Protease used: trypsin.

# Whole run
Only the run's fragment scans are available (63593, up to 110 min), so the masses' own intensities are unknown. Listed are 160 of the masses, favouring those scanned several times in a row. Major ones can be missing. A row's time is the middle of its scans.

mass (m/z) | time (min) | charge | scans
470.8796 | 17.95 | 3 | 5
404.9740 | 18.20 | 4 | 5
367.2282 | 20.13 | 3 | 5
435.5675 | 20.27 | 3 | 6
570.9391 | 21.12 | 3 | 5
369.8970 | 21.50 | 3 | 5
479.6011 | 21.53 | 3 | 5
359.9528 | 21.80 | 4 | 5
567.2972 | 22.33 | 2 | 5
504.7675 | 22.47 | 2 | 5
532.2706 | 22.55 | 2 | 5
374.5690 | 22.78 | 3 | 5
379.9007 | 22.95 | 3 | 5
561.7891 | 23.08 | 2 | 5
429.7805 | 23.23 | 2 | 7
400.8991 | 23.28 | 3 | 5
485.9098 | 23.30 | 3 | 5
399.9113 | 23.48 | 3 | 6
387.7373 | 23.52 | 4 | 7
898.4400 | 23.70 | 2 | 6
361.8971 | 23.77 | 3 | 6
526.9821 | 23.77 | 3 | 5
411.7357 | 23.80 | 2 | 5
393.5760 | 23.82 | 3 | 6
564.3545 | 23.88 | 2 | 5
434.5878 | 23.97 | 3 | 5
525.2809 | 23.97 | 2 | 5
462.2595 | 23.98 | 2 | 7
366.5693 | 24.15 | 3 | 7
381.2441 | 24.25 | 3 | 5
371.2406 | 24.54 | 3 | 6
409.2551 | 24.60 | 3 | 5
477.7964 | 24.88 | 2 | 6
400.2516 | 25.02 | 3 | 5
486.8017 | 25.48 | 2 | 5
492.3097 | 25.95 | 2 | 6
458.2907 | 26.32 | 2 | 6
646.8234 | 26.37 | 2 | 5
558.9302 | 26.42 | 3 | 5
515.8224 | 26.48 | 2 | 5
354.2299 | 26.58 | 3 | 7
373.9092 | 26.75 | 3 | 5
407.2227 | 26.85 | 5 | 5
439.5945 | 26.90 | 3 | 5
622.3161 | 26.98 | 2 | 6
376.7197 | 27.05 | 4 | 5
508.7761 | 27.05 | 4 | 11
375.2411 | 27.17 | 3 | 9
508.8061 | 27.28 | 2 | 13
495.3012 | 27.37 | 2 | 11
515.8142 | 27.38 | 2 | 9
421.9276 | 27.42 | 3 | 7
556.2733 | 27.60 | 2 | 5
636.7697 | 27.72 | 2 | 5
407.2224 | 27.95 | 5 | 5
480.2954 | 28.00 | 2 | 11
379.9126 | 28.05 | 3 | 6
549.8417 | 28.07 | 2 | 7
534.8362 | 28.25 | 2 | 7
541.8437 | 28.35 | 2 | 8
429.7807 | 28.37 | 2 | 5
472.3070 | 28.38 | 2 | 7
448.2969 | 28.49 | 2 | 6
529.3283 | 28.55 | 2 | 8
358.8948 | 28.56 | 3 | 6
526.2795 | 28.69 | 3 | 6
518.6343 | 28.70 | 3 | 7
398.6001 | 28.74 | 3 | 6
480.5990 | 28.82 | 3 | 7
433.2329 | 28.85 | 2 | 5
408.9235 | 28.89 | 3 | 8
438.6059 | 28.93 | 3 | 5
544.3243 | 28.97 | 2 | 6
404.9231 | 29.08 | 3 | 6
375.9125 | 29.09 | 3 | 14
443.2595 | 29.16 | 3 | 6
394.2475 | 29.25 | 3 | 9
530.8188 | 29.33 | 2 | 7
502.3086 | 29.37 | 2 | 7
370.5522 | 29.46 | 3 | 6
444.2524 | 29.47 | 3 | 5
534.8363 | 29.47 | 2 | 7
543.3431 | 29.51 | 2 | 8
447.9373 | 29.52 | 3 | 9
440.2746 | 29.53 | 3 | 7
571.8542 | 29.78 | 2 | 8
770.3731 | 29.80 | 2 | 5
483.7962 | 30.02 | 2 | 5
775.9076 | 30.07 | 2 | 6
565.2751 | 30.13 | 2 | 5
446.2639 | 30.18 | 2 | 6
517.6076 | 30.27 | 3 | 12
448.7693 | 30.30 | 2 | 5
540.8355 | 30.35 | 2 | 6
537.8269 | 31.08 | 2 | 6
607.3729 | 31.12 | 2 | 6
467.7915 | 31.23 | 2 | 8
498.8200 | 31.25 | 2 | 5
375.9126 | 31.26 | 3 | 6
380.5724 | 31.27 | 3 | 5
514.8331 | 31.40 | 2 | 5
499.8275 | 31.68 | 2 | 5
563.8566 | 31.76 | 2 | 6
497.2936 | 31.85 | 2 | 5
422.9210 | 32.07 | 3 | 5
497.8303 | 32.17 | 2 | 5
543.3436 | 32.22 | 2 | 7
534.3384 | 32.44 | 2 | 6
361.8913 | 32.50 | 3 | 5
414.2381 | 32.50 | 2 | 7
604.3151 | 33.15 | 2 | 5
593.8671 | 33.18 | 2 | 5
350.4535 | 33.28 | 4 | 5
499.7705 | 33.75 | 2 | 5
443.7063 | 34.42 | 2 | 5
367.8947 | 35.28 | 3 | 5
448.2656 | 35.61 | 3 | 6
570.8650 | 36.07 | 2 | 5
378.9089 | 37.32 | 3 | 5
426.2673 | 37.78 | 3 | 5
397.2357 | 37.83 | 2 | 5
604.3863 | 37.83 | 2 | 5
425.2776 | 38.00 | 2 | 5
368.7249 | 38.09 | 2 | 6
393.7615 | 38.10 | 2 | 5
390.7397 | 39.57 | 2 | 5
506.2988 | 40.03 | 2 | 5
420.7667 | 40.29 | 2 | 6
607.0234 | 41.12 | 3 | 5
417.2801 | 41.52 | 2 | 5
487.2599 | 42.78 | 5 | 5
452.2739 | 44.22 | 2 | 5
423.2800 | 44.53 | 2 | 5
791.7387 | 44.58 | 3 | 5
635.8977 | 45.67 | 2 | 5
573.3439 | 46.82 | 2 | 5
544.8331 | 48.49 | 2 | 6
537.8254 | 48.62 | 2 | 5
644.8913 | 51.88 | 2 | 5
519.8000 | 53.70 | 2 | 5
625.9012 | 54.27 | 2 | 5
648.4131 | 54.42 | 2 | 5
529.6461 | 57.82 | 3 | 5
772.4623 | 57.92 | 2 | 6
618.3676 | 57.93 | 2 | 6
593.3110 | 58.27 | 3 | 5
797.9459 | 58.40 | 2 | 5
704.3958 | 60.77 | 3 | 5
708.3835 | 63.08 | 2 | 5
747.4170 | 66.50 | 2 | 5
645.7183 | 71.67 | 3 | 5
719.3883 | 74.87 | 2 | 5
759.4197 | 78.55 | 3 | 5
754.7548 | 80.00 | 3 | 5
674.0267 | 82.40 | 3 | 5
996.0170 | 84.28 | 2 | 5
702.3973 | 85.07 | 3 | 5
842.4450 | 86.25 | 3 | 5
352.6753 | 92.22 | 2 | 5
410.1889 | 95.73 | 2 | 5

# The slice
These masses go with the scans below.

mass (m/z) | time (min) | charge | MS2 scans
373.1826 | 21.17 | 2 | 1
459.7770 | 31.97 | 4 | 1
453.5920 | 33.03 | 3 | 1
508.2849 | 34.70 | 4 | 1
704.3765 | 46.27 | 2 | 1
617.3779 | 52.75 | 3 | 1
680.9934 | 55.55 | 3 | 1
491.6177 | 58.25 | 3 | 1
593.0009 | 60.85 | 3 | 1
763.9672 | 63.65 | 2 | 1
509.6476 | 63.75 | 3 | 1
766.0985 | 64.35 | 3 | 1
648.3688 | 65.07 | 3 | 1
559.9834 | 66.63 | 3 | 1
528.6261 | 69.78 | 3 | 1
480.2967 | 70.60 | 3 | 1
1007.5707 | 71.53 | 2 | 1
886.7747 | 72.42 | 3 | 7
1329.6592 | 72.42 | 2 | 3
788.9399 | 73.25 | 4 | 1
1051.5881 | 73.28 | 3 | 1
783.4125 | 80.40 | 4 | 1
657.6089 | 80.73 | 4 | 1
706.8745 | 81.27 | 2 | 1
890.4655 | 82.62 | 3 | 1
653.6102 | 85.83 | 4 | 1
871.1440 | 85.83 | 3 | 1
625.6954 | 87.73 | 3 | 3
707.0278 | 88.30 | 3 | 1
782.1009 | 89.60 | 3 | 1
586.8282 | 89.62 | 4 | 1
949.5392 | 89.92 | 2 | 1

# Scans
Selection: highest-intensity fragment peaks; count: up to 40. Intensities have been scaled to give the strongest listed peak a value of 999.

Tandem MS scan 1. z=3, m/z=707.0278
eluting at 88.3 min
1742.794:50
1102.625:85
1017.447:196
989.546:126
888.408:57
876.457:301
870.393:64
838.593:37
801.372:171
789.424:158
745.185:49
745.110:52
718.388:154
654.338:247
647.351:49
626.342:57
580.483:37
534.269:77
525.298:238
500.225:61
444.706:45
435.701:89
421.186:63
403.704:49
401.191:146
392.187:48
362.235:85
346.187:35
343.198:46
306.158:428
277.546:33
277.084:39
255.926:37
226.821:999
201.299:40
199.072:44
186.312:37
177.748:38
Marked peaks: int(EM[Oxidation]) = 277.084; y2 = 306.158; int(LSAA) = 343.198; b1 = 362.235; y3 = 421.186; b2 = 525.298; y4 = 534.269; a3 = 626.342; y5 = 647.351; b3 = 654.338; y6 = 718.388; y7 = 789.424; b4 = 801.372; b5-H2O = 870.393; y8 = 876.457; b5 = 888.408; y9 = 989.546; b6 = 1017.447; y10 = 1102.625
Ranking: {"[TMTpro]-GYEM[Oxidation]SELLSAALLDMR": "very high"}

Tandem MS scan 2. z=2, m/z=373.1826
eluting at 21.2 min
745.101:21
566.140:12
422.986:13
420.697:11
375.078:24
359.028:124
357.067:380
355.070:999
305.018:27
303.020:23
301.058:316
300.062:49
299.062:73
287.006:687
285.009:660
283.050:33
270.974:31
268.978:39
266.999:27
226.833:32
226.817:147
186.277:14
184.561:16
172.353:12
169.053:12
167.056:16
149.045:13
Marked peaks: none
Ranking: unknown

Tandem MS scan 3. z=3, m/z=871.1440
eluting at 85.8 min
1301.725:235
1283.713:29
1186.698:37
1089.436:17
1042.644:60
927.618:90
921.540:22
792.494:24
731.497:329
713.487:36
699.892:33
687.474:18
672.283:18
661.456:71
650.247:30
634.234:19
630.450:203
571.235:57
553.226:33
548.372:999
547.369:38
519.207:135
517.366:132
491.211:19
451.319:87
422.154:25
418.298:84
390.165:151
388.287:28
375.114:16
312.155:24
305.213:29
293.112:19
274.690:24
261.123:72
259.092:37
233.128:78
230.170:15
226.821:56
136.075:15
Marked peaks: Y immonium = 136.075; int(PY-CO) = 233.128; int(EE) = 259.092; int(PY) = 261.123; y2(2+) = 274.690; int(YE) = 293.112; cleaved tag = 305.213; int(PVD) = 312.155; int(DGSD) = 375.114; int(PYE) = 390.165; b1 = 418.298; int(YEE) = 422.154; y1 = 451.319; b2 = 517.366; int(PYEE) = 519.207; y2 = 548.372; int(PVDGSD) = 571.235; b3 = 630.450; int(PYEEM) = 650.247; y3 = 661.456; b4-H2O = 713.487; b4 = 731.497; y4 = 792.494; y5 = 921.540; b6 = 927.618; b7 = 1042.644; b9 = 1186.698; b10-H2O = 1283.713; b10 = 1301.725
Ranking: {"[TMTpro]-LVITPVDGSDPYEEMIPK[TMTpro]": "very high"}

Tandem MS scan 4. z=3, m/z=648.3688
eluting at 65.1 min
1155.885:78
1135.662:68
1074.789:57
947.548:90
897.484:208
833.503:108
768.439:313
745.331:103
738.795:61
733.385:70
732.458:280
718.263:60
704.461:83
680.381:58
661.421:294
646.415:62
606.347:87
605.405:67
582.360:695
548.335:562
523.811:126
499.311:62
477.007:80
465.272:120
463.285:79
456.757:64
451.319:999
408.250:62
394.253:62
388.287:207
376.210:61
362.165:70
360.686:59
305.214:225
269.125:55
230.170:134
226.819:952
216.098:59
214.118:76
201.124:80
Marked peaks: int(NV) = 214.118; int(TN) = 216.098; cleaved tag = 305.214; y3-NH3(2+) = 376.210; b5-H2O(2+) = 408.250; y1 = 451.319; b6-H2O(2+) = 465.272; b7(2+) = 523.811; b2 = 548.335; y2 = 582.360; b3 = 661.421; a4 = 704.461; b4 = 732.458; y3 = 768.439; b5 = 833.503; y4 = 897.484; b6 = 947.548
Ranking: {"K[TMTpro]DIATNVEWMK[TMTpro]": "very high"}

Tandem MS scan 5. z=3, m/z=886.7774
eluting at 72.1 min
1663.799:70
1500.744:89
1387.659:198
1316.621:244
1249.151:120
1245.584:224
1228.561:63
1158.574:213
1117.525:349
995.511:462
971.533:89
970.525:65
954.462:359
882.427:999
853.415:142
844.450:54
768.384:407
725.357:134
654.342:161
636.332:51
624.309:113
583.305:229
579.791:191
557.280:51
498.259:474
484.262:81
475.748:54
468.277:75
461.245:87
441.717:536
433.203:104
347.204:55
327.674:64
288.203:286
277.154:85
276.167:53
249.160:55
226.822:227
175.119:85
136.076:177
Marked peaks: Y immonium = 136.076; y1 = 175.119; int(IY-CO) = 249.160; y2 = 276.167; int(IY) = 277.154; y3 = 347.204; y4 = 461.245; b1 = 468.277; b2 = 583.305; y5 = 624.309; b3-H2O = 636.332; b3 = 654.342; y6 = 725.357; b4 = 768.384; y7 = 853.415; b5 = 882.427; y8 = 954.462; b6 = 995.511; y9 = 1117.525; b7 = 1158.574; y10-NH3 = 1228.561; y10 = 1245.584; y11 = 1316.621; y12 = 1387.659; y13 = 1500.744; y14 = 1663.799
Ranking: {"[TMTpro]-YDANNIYLAAQYTQTYNATR": "very high"}

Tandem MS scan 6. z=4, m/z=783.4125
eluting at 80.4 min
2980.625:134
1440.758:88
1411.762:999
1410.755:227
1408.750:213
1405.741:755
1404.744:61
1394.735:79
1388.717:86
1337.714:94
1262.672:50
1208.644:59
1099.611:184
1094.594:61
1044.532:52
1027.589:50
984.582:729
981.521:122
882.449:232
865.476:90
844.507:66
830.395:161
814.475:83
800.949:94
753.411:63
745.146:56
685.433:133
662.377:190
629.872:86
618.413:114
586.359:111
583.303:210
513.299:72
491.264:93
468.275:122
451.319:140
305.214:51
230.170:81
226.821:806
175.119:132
Marked peaks: y1 = 175.119; cleaved tag = 305.214; b7(2+) = 586.359; b8(2+) = 629.872; b3-H2O = 685.433; b11(2+) = 800.949; y7 = 830.395; b12(2+) = 865.476; y9 = 1044.532; b16(2+) = 1094.594
Ranking: {"[TMTpro]-RLENLLQSINDEQTQTLPSDELNR": "high"}
Probably co-isolated: [TMTpro]-YDGIEVLNLAR (2+), giving b2 = 583.303; b4 = 753.411; y7 = 814.475; b5 = 882.449; b6 = 981.521; y9 = 984.582; y10 = 1099.611; b8 = 1208.644

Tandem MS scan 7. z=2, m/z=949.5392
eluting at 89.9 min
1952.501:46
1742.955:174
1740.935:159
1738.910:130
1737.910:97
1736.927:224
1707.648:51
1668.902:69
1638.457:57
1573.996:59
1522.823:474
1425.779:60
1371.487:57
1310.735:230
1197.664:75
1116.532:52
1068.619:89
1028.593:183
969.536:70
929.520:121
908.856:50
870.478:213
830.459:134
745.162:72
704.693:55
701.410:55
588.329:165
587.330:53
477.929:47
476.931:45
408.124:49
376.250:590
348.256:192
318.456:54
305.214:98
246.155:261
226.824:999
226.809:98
Marked peaks: y2 = 246.155; cleaved tag = 305.214; a1 = 348.256; b1 = 376.250; b3 = 588.329; b4 = 701.410; b5 = 830.459; y7 = 870.478; b6 = 929.520; y8 = 969.536; b7 = 1028.593; y9 = 1068.619; y10 = 1197.664; y11 = 1310.735; y12 = 1425.779; y13 = 1522.823
Ranking: {"[TMTpro]-APDIEVVPLIWDAR": "very high"}

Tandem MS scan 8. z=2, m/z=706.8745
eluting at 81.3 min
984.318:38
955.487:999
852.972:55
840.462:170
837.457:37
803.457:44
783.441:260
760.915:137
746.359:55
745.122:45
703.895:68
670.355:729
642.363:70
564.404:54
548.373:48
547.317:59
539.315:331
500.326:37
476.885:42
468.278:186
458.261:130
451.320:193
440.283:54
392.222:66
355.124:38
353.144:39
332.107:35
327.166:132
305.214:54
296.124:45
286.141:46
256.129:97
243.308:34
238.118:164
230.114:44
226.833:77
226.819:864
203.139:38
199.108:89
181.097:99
Marked peaks: int(PT-H2O) = 181.097; int(PT) = 199.108; y2 = 203.139; int(TGA) = 230.114; int(PTG-H2O) = 238.118; int(PTG) = 256.129; int(IGD) = 286.141; cleaved tag = 305.214; int(PTGA) = 327.166; a1 = 440.283; y5 = 458.261; b1 = 468.278; b2 = 539.315; a3 = 642.363; b3 = 670.355; b4 = 783.441; b5 = 840.462; b6 = 955.487
Ranking: {"[TMTpro]-YAMIGDPTGAL": "very high"}

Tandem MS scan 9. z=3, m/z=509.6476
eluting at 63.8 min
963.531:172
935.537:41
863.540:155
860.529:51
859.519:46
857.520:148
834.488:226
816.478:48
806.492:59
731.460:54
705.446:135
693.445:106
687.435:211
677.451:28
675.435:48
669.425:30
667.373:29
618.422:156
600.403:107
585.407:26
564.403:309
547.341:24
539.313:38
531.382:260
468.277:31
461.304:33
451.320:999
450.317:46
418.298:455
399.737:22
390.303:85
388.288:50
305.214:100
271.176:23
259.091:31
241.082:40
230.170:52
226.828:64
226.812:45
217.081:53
Marked peaks: int(SE) = 217.081; int(EE-H2O) = 241.082; int(EE) = 259.091; cleaved tag = 305.214; a1 = 390.303; b1 = 418.298; y1 = 451.320; b2 = 531.382; y2 = 564.403; b3-H2O = 600.403; y3-H2O = 675.435; a4 = 677.451; b4-H2O = 687.435; y3 = 693.445; b4 = 705.446; a5 = 806.492; b5-H2O = 816.478; b5 = 834.488; a6 = 935.537; b6 = 963.531
Ranking: {"[TMTpro]-IISSEEIK[TMTpro]": "very high"}

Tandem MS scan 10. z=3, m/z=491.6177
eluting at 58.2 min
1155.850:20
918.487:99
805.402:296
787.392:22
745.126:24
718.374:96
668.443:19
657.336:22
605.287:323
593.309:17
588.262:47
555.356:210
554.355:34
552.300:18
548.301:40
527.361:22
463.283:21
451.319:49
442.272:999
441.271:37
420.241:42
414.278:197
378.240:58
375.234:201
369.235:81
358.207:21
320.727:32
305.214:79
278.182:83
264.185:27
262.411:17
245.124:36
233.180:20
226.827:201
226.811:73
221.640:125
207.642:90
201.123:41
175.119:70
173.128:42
Marked peaks: int(IS-CO) = 173.128; y1 = 175.119; int(IS) = 201.123; b1(2+) = 221.640; y2-NH3 = 245.124; b2(2+) = 278.182; cleaved tag = 305.214; y3-NH3 = 358.207; b4-H2O(2+) = 369.235; y3 = 375.234; b4(2+) = 378.240; a1 = 414.278; b1 = 442.272; a2 = 527.361; b2 = 555.356; y5-NH3 = 588.262; y5 = 605.287; b3 = 668.443; y6 = 718.374; y7-H2O = 787.392; y7 = 805.402; y8 = 918.487
Ranking: {"[TMTpro]-HIISIN[Deamidated]DLSR": "high"}

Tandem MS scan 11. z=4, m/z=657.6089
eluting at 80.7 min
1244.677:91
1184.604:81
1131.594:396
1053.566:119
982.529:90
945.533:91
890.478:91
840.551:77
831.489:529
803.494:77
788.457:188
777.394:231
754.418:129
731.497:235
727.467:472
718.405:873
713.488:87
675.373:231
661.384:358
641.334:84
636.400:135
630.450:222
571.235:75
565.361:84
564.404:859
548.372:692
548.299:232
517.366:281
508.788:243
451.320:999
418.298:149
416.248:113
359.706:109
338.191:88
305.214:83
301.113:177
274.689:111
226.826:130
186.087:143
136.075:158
Against scan 3, this peptide measures about 16.00 Da heavier. Recurring here: scan 3's b1, b2, b3, b4, y1, y2 and y2(2+).
Marked peaks: Y immonium = 136.075; y2(2+) = 274.689; cleaved tag = 305.214; b1 = 418.298; y1 = 451.320; b2 = 517.366; y2 = 548.372; int(PVDGSD) = 571.235; b3 = 630.450; b4-H2O = 713.488; b4 = 731.497
Ranking: {"[TMTpro]-LVITPVDGSDPYEEM[Oxidation]IPK[TMTpro]": "high"}
Probably co-isolated: [TMTpro]-NELGINADLYLK[TMTpro] (3+), giving b2 = 548.299; y2 = 564.404; b3 = 661.384; b4 = 718.405; y3 = 727.467; b5 = 831.489; y4 = 840.551; b6 = 945.533; b8 = 1131.594; b9 = 1244.677

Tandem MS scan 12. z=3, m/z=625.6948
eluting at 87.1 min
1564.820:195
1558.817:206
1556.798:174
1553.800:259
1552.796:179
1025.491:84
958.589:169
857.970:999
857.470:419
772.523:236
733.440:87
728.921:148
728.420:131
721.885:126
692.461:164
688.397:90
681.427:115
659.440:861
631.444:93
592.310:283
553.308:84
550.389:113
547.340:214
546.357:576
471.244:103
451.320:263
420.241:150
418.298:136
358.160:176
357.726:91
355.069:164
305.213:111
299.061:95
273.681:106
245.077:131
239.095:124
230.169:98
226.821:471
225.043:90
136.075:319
Marked peaks: cleaved tag = 305.213; b1 = 420.241; y1 = 451.320; y4 = 692.461; y11(2+) = 728.420; y11(2+) iso1 = 728.921; b4 = 733.440
Ranking: {"[TMTpro]-DSILEAIDAGIK[TMTpro] with a sodium ion in place of a proton (+21.982 Da) (unlocalised)": "low"}

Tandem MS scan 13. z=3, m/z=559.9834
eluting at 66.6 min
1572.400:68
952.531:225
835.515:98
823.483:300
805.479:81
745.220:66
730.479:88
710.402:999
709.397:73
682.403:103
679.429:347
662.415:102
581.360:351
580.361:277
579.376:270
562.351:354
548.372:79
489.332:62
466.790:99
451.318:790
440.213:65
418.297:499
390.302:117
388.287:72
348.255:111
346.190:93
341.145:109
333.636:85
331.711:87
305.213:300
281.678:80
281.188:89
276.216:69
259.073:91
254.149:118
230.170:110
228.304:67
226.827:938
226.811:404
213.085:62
Marked peaks: y2-NH3(2+) = 281.678; cleaved tag = 305.213; a1 = 390.302; b1 = 418.297; y1 = 451.318; y2-NH3 = 562.351; y2 = 579.376; b2 = 581.360; y3-CH4SO = 662.415; a3 = 682.403; b3 = 710.402; b4-H2O = 805.479; b4 = 823.483; b5 = 952.531
Ranking: {"[TMTpro]-LYELEM[Oxidation]QK[TMTpro]": "very high"}

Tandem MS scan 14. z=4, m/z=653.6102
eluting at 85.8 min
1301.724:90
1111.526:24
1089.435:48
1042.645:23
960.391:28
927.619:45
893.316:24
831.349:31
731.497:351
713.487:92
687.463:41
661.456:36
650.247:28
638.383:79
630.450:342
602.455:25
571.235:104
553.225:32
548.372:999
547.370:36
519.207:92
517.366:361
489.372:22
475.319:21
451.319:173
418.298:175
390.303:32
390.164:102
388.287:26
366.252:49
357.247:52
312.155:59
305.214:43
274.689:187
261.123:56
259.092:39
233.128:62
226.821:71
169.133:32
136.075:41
Same neutral mass as scan 3, at another charge and at about the same time. Recurring here: scan 3's b4, b6, b7, b10, y1, y2, y2(2+) and y3.
Marked peaks: Y immonium = 136.075; int(PY-CO) = 233.128; int(EE) = 259.092; int(PY) = 261.123; y2(2+) = 274.689; cleaved tag = 305.214; int(PVD) = 312.155; int(PYE) = 390.164; a1 = 390.303; b1 = 418.298; y1 = 451.319; a2 = 489.372; b2 = 517.366; int(PYEE) = 519.207; y2 = 548.372; int(PVDGSD) = 571.235; a3 = 602.455; b3 = 630.450; int(PYEEM) = 650.247; y3 = 661.456; b4-H2O = 713.487; b4 = 731.497; b6 = 927.619; b7 = 1042.645; b10 = 1301.724
Ranking: {"[TMTpro]-LVITPVDGSDPYEEMIPK[TMTpro]": "very high"}

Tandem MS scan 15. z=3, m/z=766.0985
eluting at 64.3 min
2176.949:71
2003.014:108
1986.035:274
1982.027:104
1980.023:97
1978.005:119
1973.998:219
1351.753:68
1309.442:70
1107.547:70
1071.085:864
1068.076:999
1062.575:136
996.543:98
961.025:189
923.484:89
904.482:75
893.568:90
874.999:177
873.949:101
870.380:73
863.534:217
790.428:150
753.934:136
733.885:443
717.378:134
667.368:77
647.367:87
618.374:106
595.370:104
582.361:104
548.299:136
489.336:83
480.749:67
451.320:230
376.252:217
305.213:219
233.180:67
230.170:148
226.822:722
Marked peaks: cleaved tag = 305.213; b1 = 376.252; y1 = 451.320; b2 = 489.336; y2 = 582.361; y8(2+) = 595.370; b3 = 618.374; b11(2+) = 717.378; y11(2+) = 753.934; b5 = 790.428; y5 = 863.534; y14(2+) = 904.482; b15(2+) = 923.484; y15(2+) = 961.025; b8 = 1107.547
Ranking: {"[TMTpro]-ALEGDTSEIGRPAIMK[TMTpro]": "very high"}

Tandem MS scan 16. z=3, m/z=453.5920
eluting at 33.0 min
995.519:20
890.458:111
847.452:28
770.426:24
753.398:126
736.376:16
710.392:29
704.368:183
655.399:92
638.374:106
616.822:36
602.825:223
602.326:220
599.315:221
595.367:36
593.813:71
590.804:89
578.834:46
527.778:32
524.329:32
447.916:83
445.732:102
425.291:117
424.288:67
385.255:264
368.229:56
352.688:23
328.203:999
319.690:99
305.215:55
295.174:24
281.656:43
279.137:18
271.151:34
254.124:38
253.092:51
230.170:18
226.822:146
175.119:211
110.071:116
Marked peaks: H immonium = 110.071; y1 = 175.119; int(HD) = 253.092; int(NR) = 271.151; b2(2+) = 295.174; cleaved tag = 305.215; y5-NH3(2+) = 319.690; y5(2+) = 328.203; b3(2+) = 352.688; y3-NH3 = 368.229; y3 = 385.255; a1 = 424.288; y7-NH3(2+) = 445.732; precursor-NH3(3+) = 447.916; y4-NH3 = 524.329; y5-NH3 = 638.374; y5 = 655.399; b3 = 704.368; y6-NH3 = 753.398; y6 = 770.426; y7-NH3 = 890.458
Ranking: {"[TMTpro]-FHDNRPLR": "high"}

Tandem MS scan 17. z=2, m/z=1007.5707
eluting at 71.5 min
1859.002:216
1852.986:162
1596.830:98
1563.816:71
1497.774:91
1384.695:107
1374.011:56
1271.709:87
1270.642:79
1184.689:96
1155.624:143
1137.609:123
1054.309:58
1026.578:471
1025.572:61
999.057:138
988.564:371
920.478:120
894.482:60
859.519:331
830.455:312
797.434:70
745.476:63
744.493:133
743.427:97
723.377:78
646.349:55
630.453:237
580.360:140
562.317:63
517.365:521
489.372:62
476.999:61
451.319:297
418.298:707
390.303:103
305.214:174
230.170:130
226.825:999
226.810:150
Marked peaks: cleaved tag = 305.214; a1 = 390.303; b1 = 418.298; y1 = 451.319; a2 = 489.372; b2 = 517.365; y2 = 580.360; b3 = 630.453; y3 = 743.427; b4 = 744.493; y4 = 830.455; b5 = 859.519; b6 = 988.564; precursor-NH3(2+) = 999.057; y6 = 1026.578; y7-H2O = 1137.609; y7 = 1155.624; b8 = 1184.689; y8 = 1270.642; b9 = 1271.709; y9 = 1384.695; y10 = 1497.774; b11 = 1563.816; y11 = 1596.830
Ranking: {"[TMTpro]-LVLNDEPVSYEK[TMTpro]": "very high"}

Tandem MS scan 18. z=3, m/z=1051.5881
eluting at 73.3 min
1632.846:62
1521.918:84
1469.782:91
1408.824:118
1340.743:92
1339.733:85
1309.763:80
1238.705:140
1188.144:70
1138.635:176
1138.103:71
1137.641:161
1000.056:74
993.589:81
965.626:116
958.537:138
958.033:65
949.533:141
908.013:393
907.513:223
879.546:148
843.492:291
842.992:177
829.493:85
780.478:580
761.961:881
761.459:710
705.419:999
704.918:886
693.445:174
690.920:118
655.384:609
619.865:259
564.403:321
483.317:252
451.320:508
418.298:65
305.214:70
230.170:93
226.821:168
Marked peaks: cleaved tag = 305.214; b1 = 418.298; y1 = 451.320; b3(2+) = 483.317; y2 = 564.403; b6(2+) = 619.865; b7(2+) = 655.384; y3 = 693.445; b8(2+) = 704.918; b8(2+) iso1 = 705.419; b9(2+) = 761.459; b9(2+) iso1 = 761.961; y4 = 780.478; b10(2+) = 842.992; b10(2+) iso1 = 843.492; y5 = 879.546; b11(2+) = 907.513; b11(2+) iso1 = 908.013; b12(2+) = 958.033; b12(2+) iso1 = 958.537; b3 = 965.626; y6 = 993.589; b13-NH3(2+) = 1000.056; y8 = 1137.641; y8 iso1 = 1138.635; b7 = 1309.763; y10 = 1339.733; y10 iso1 = 1340.743; b8 = 1408.824; b9 = 1521.918
Ranking: {"[TMTpro]-LK[TMTpro]DGSEAVLYETTSGNVSEIK[TMTpro]": "very high"}

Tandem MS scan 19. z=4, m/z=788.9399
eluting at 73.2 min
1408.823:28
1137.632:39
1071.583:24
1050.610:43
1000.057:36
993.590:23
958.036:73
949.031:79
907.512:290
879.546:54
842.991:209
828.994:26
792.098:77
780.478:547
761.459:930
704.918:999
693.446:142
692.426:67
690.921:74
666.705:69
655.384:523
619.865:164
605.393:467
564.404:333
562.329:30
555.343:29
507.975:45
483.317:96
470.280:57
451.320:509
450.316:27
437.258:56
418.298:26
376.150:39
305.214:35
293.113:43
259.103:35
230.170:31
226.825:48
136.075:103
The same neutral mass as scan 18, in a different charge state and at about the same time. The peaks in common include that scan's b11(2+), b12(2+), y1, y2, y3, y4, y5 and y6.
Marked peaks: Y immonium = 136.075; int(SGN) = 259.103; int(YE) = 293.113; cleaved tag = 305.214; b1 = 418.298; y1 = 451.320; b3(2+) = 483.317; b5(2+) = 555.343; y2 = 564.404; b6(2+) = 619.865; b7(2+) = 655.384; y3 = 693.446; b8(2+) = 704.918; b9(2+) = 761.459; y4 = 780.478; b10(2+) = 842.991; y5 = 879.546; b11(2+) = 907.512; b12-H2O(2+) = 949.031; b12(2+) = 958.036; y6 = 993.590; y7 = 1050.610; b15-H2O(2+) = 1071.583; b8 = 1408.823
Ranking: {"[TMTpro]-LK[TMTpro]DGSEAVLYETTSGNVSEIK[TMTpro]": "very high"}

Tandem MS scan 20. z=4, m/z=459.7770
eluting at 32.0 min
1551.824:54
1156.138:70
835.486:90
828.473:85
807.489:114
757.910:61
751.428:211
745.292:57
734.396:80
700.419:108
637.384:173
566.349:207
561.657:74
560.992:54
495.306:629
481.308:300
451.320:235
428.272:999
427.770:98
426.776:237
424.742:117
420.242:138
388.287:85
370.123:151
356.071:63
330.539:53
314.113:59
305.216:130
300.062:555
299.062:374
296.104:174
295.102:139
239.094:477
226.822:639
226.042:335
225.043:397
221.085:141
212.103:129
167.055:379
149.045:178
Marked peaks: none
Ranking: none found

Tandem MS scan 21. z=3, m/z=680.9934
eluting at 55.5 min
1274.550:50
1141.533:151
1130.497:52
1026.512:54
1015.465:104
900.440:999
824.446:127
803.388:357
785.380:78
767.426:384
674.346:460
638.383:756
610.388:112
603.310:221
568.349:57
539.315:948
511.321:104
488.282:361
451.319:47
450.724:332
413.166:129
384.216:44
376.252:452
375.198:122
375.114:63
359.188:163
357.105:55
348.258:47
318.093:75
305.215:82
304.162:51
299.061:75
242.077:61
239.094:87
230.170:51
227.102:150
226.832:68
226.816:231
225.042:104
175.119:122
Marked peaks: y1 = 175.119; int(PE) = 227.102; y2 = 304.162; cleaved tag = 305.215; int(SDD) = 318.093; a1 = 348.258; int(GSDD) = 375.114; y3 = 375.198; b1 = 376.252; int(DPEA) = 413.166; y8(2+) = 450.724; y4 = 488.282; a2 = 511.321; b2 = 539.315; y5 = 603.310; a3 = 610.388; b3 = 638.383; y6 = 674.346; b4 = 767.426; y7-H2O = 785.380; y7 = 803.388; b5 = 824.446; y8 = 900.440; y9 = 1015.465; b7 = 1026.512; y10 = 1130.497; b8 = 1141.533; y12 = 1274.550
Ranking: {"[TMTpro]-AYVEGSDDPEADLAER": "very high"}

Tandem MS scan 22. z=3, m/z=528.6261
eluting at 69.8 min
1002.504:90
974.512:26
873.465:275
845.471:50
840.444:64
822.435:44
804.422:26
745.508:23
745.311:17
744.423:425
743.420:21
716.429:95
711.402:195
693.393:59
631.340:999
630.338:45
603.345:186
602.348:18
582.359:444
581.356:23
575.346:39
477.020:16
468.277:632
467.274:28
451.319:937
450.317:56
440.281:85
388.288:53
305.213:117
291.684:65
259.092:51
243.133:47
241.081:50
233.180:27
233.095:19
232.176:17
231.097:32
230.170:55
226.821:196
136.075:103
Marked peaks: Y immonium = 136.075; int(EE-CO) = 231.097; int(EE-H2O) = 241.081; int(LE) = 243.133; int(EE) = 259.092; y2(2+) = 291.684; cleaved tag = 305.213; a1 = 440.281; y1 = 451.319; b1 = 468.277; y2 = 582.359; a2 = 603.345; b2 = 631.340; y3-H2O = 693.393; y3 = 711.402; a3 = 716.429; b3 = 744.423; y4-H2O = 822.435; y4 = 840.444; a4 = 845.471; b4 = 873.465; a5 = 974.512; b5 = 1002.504
Ranking: {"[TMTpro]-YYLEEMK[TMTpro]": "very high"}

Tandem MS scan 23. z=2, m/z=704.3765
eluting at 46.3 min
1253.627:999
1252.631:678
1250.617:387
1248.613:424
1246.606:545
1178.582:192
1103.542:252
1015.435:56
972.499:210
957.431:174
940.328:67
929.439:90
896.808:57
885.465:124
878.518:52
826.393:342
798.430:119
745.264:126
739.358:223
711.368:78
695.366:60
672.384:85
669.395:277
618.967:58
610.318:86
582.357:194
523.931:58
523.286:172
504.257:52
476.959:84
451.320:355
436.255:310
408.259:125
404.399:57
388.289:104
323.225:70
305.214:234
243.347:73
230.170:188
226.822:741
Marked peaks: cleaved tag = 305.214; a1 = 408.259; b1 = 436.255; y1 = 451.320; b2 = 523.286; y2 = 582.357; b3 = 610.318; y3 = 669.395; precursor-H2O(2+) = 695.366; a4 = 711.368; b4 = 739.358; y4 = 798.430; b5 = 826.393; y5 = 885.465; a6 = 929.439; b6 = 957.431; y6 = 972.499
Ranking: {"[TMTpro]-MSSESMK[TMTpro]": "very high"}

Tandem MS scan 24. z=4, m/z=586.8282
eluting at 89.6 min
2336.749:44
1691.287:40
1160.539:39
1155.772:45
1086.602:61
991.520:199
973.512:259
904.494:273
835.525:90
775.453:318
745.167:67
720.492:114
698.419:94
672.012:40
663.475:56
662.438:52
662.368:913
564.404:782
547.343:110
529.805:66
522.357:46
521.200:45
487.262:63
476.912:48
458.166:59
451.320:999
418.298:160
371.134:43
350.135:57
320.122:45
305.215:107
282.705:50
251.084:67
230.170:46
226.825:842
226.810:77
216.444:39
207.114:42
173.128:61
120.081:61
Marked peaks: F immonium = 120.081; y2(2+) = 282.705; cleaved tag = 305.215; int(FDG) = 320.122; int(SFD) = 350.135; b1 = 418.298; y1 = 451.320; b2 = 547.343; y2 = 564.404; b3 = 662.368; y3 = 663.475; y4 = 720.492; b4 = 775.453; y5 = 835.525; b5 = 904.494; b6-H2O = 973.512; b6 = 991.520; b7-H2O = 1086.602
Ranking: {"[TMTpro]-LEDLESIGNSFDGVLK[TMTpro]": "very high"}

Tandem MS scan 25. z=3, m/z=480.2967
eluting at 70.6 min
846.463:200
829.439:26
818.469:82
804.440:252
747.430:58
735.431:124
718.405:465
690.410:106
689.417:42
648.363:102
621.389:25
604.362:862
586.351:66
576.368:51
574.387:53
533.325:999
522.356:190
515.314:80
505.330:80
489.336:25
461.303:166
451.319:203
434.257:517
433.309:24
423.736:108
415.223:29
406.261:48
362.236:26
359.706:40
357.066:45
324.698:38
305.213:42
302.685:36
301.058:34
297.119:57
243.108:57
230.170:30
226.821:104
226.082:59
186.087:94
Marked peaks: cleaved tag = 305.213; y1-H2O = 433.309; y1 = 451.319; a2 = 505.330; b2-H2O = 515.314; y2 = 522.356; b2 = 533.325; a3 = 576.368; b3-H2O = 586.351; b3 = 604.362
Ranking: {"[TMTpro]-LDAVDVAK[TMTpro]": "moderate"}

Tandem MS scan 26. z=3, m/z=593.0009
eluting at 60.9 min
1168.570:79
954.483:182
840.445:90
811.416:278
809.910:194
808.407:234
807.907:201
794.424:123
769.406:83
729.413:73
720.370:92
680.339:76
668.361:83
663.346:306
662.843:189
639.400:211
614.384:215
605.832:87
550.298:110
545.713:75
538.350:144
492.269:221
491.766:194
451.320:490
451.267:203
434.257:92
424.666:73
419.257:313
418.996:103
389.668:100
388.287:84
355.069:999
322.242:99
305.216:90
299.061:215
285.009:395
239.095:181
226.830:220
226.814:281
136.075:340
Marked peaks: cleaved tag = 305.216; b1 = 434.257; y1 = 451.320; y2 = 538.350; y3 = 639.400; b3 = 668.361; b4 = 769.406; b5 = 840.445; b6 = 954.483
Ranking: {"[TMTpro]-EFSTANLATSK[TMTpro]": "high"}

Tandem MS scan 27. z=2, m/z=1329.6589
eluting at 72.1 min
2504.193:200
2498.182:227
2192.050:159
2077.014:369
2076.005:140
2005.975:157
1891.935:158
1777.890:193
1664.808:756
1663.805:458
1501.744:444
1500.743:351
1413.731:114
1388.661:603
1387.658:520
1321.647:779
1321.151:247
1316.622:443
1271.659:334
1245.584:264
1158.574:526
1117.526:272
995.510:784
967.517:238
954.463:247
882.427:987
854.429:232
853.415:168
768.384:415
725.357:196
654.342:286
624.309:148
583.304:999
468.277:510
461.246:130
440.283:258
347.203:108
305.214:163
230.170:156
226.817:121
Same neutral mass as scan 5, in a different charge state and at about the same time. Recurring here: scan 5's y7, y8, y9, y10, y11, y12, y13 and y14.
Marked peaks: cleaved tag = 305.214; y3 = 347.203; a1 = 440.283; y4 = 461.246; b1 = 468.277; b2 = 583.304; y5 = 624.309; b3 = 654.342; y6 = 725.357; b4 = 768.384; y7 = 853.415; a5 = 854.429; b5 = 882.427; y8 = 954.463; a6 = 967.517; b6 = 995.510; y9 = 1117.526; b7 = 1158.574; y10 = 1245.584; b8 = 1271.659; y11 = 1316.622; precursor-NH3(2+) = 1321.151; y12 = 1387.658; y12 iso1 = 1388.661; b10 = 1413.731; y13 = 1500.743; y13 iso1 = 1501.744; y14 = 1663.805; y14 iso1 = 1664.808; y18 = 2076.005
Ranking: {"[TMTpro]-YDANNIYLAAQYTQTYNATR": "very high"}

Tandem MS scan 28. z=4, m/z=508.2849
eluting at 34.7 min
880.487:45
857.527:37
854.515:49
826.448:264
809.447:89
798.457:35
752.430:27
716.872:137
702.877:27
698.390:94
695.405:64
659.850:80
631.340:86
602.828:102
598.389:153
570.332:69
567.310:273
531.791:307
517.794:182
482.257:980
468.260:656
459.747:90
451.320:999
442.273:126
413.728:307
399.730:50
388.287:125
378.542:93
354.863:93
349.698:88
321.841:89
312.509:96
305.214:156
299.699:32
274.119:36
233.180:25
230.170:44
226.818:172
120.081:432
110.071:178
Marked peaks: H immonium = 110.071; F immonium = 120.081; y2(2+) = 299.699; cleaved tag = 305.214; b5(3+) = 321.841; b3(2+) = 349.698; b6(3+) = 354.863; b7(3+) = 378.542; b4(2+) = 413.728; b1 = 442.273; y1 = 451.320; b5(2+) = 482.257; b6(2+) = 531.791; b7(2+) = 567.310; b2 = 570.332; y2 = 598.389; b8(2+) = 602.828; b9(2+) = 631.340; b10(2+) = 659.850; y3-NH3 = 695.405; b3 = 698.390; b11(2+) = 716.872; y4-NH3 = 752.430; a4 = 798.457; y5-NH3 = 809.447; b4 = 826.448; y6-NH3 = 880.487
Ranking: {"[TMTpro]-HQQQHVAAGGNFK[TMTpro]": "very high"}

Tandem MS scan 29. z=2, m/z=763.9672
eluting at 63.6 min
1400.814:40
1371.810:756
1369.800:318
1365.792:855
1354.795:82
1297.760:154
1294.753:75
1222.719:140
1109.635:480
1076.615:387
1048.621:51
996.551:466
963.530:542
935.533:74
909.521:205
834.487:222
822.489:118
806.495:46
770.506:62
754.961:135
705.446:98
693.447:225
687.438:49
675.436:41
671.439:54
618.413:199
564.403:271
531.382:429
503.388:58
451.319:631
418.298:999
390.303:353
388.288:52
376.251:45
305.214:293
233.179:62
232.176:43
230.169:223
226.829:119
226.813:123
Same neutral mass as scan 9, at another charge and at about the same time. Shared peaks include scan 9's b1, b2, b4, b5, b6, y1, y2 and y3.
Marked peaks: cleaved tag = 305.214; a1 = 390.303; b1 = 418.298; y1 = 451.319; a2 = 503.388; b2 = 531.382; y2 = 564.403; b3 = 618.413; y3-H2O = 675.436; b4-H2O = 687.438; y3 = 693.447; b4 = 705.446; precursor-H2O(2+) = 754.961; a5 = 806.495; y4 = 822.489; b5 = 834.487; y5 = 909.521; a6 = 935.533; b6 = 963.530; y6 = 996.551; a7 = 1048.621; b7 = 1076.615; y7 = 1109.635
Ranking: {"[TMTpro]-IISSEEIK[TMTpro]": "very high"}

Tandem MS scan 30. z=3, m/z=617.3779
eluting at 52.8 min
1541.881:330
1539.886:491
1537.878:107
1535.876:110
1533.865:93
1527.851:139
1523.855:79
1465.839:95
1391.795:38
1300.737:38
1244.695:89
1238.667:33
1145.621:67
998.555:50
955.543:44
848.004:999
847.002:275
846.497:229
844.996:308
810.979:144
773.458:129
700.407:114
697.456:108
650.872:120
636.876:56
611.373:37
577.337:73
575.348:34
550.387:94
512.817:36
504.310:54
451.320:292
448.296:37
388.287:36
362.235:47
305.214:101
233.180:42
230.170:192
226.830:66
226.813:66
Marked peaks: cleaved tag = 305.214; b1 = 362.235; b3(2+) = 448.296; y1 = 451.320; b4(2+) = 512.817; y2 = 550.387; b5(2+) = 577.337; precursor-H2O(3+) = 611.373; b6(2+) = 650.872; y3 = 697.456; b7(2+) = 700.407; y5 = 955.543; b6 = 1300.737
Ranking: {"[TMTpro]-GTK[TMTpro]EEFVK[TMTpro]": "very high"}

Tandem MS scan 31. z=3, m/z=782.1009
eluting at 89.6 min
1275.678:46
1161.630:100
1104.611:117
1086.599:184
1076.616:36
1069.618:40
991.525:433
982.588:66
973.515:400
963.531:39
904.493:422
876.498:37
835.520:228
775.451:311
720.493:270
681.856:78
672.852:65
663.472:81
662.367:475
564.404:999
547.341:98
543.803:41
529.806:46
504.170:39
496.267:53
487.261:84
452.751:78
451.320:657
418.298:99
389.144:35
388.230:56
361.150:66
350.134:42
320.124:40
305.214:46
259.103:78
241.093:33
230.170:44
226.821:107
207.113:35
Same neutral mass as scan 24, at another charge and at about the same time. Shared peaks include scan 24's b4, b5, b6, y1, y2, y3, y4 and y5.
Marked peaks: int(GNS-H2O) = 241.093; int(GNS) = 259.103; cleaved tag = 305.214; int(FDG) = 320.124; int(SFD) = 350.134; b1 = 418.298; y1 = 451.320; b2 = 547.341; y2 = 564.404; b3 = 662.367; y3 = 663.472; y4 = 720.493; b4 = 775.451; y5 = 835.520; a5 = 876.498; b5 = 904.493; a6 = 963.531; b6-H2O = 973.515; y6 = 982.588; b6 = 991.525; y7 = 1069.618; a7 = 1076.616; b7-H2O = 1086.599; b7 = 1104.611; b8 = 1161.630; b9 = 1275.678
Ranking: {"[TMTpro]-LEDLESIGNSFDGVLK[TMTpro]": "very high"}

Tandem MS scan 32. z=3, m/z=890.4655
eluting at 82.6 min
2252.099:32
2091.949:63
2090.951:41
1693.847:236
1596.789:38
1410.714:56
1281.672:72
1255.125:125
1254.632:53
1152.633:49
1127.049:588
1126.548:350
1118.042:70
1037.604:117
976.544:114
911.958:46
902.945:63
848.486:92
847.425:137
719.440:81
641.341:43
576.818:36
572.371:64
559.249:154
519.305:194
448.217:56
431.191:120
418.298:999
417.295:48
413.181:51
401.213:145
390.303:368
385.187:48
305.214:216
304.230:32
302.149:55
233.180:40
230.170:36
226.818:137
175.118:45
Marked peaks: y1 = 175.118; int(PGF) = 302.149; cleaved tag = 305.214; a1 = 390.303; y3 = 401.213; int(PWE) = 413.181; b1 = 418.298; int(PGFE) = 431.191; y6(2+) = 519.305; int(PGFEQ) = 559.249; b3 = 572.371; y7(2+) = 576.818; y8(2+) = 641.341; b4 = 719.440; y11(2+) = 847.425; b5 = 848.486; y12-NH3(2+) = 902.945; b6 = 976.544; y6 = 1037.604; y16-NH3(2+) = 1118.042; y16(2+) = 1126.548; y16(2+) iso1 = 1127.049; y7 = 1152.633; y8 = 1281.672; y9 = 1410.714; y10 = 1596.789; y11 = 1693.847; y16 = 2252.099
Ranking: {"[TMTpro]-IPGFEQPWEEDFGK[TMTpro]PER": "very high"}

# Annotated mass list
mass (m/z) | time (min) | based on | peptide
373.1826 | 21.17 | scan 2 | unlabelled
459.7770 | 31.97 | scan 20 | unlabelled
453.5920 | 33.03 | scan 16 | [TMTpro]-FHDNRPLR
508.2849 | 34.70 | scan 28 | [TMTpro]-HQQQHVAAGGNFK[TMTpro]
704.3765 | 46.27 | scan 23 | [TMTpro]-MSSESMK[TMTpro]
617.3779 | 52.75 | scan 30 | [TMTpro]-GTK[TMTpro]EEFVK[TMTpro]
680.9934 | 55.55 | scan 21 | [TMTpro]-AYVEGSDDPEADLAER
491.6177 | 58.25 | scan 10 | [TMTpro]-HIISIN[Deamidated]DLSR
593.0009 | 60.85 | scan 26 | [TMTpro]-EFSTANLATSK[TMTpro]
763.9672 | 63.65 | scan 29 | [TMTpro]-IISSEEIK[TMTpro]
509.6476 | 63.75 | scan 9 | [TMTpro]-IISSEEIK[TMTpro]
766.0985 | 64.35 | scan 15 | [TMTpro]-ALEGDTSEIGRPAIMK[TMTpro]
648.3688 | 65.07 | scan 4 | K[TMTpro]DIATNVEWMK[TMTpro]
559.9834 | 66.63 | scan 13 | [TMTpro]-LYELEM[Oxidation]QK[TMTpro]
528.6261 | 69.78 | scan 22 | [TMTpro]-YYLEEMK[TMTpro]
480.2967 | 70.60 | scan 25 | [TMTpro]-LDAVDVAK[TMTpro] (uncertain)
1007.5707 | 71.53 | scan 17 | [TMTpro]-LVLNDEPVSYEK[TMTpro]
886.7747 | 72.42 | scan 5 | [TMTpro]-YDANNIYLAAQYTQTYNATR
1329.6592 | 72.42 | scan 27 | [TMTpro]-YDANNIYLAAQYTQTYNATR
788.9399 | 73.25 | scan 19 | [TMTpro]-LK[TMTpro]DGSEAVLYETTSGNVSEIK[TMTpro]
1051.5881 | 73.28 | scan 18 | [TMTpro]-LK[TMTpro]DGSEAVLYETTSGNVSEIK[TMTpro]
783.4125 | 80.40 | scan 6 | [TMTpro]-RLENLLQSINDEQTQTLPSDELNR
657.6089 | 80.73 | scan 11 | [TMTpro]-LVITPVDGSDPYEEM[Oxidation]IPK[TMTpro]
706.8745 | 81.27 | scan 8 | [TMTpro]-YAMIGDPTGAL
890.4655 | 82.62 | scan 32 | [TMTpro]-IPGFEQPWEEDFGK[TMTpro]PER
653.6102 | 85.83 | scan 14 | [TMTpro]-LVITPVDGSDPYEEMIPK[TMTpro]
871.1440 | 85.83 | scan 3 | [TMTpro]-LVITPVDGSDPYEEMIPK[TMTpro]
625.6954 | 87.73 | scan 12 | [TMTpro]-DSILEAIDAGIK[TMTpro] + a sodium ion in place of a proton (+21.982 Da) (site open) (only a guess)
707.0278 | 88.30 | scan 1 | [TMTpro]-GYEM[Oxidation]SELLSAALLDMR
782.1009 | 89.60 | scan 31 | [TMTpro]-LEDLESIGNSFDGVLK[TMTpro]
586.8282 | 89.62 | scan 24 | [TMTpro]-LEDLESIGNSFDGVLK[TMTpro]
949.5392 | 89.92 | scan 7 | [TMTpro]-APDIEVVPLIWDAR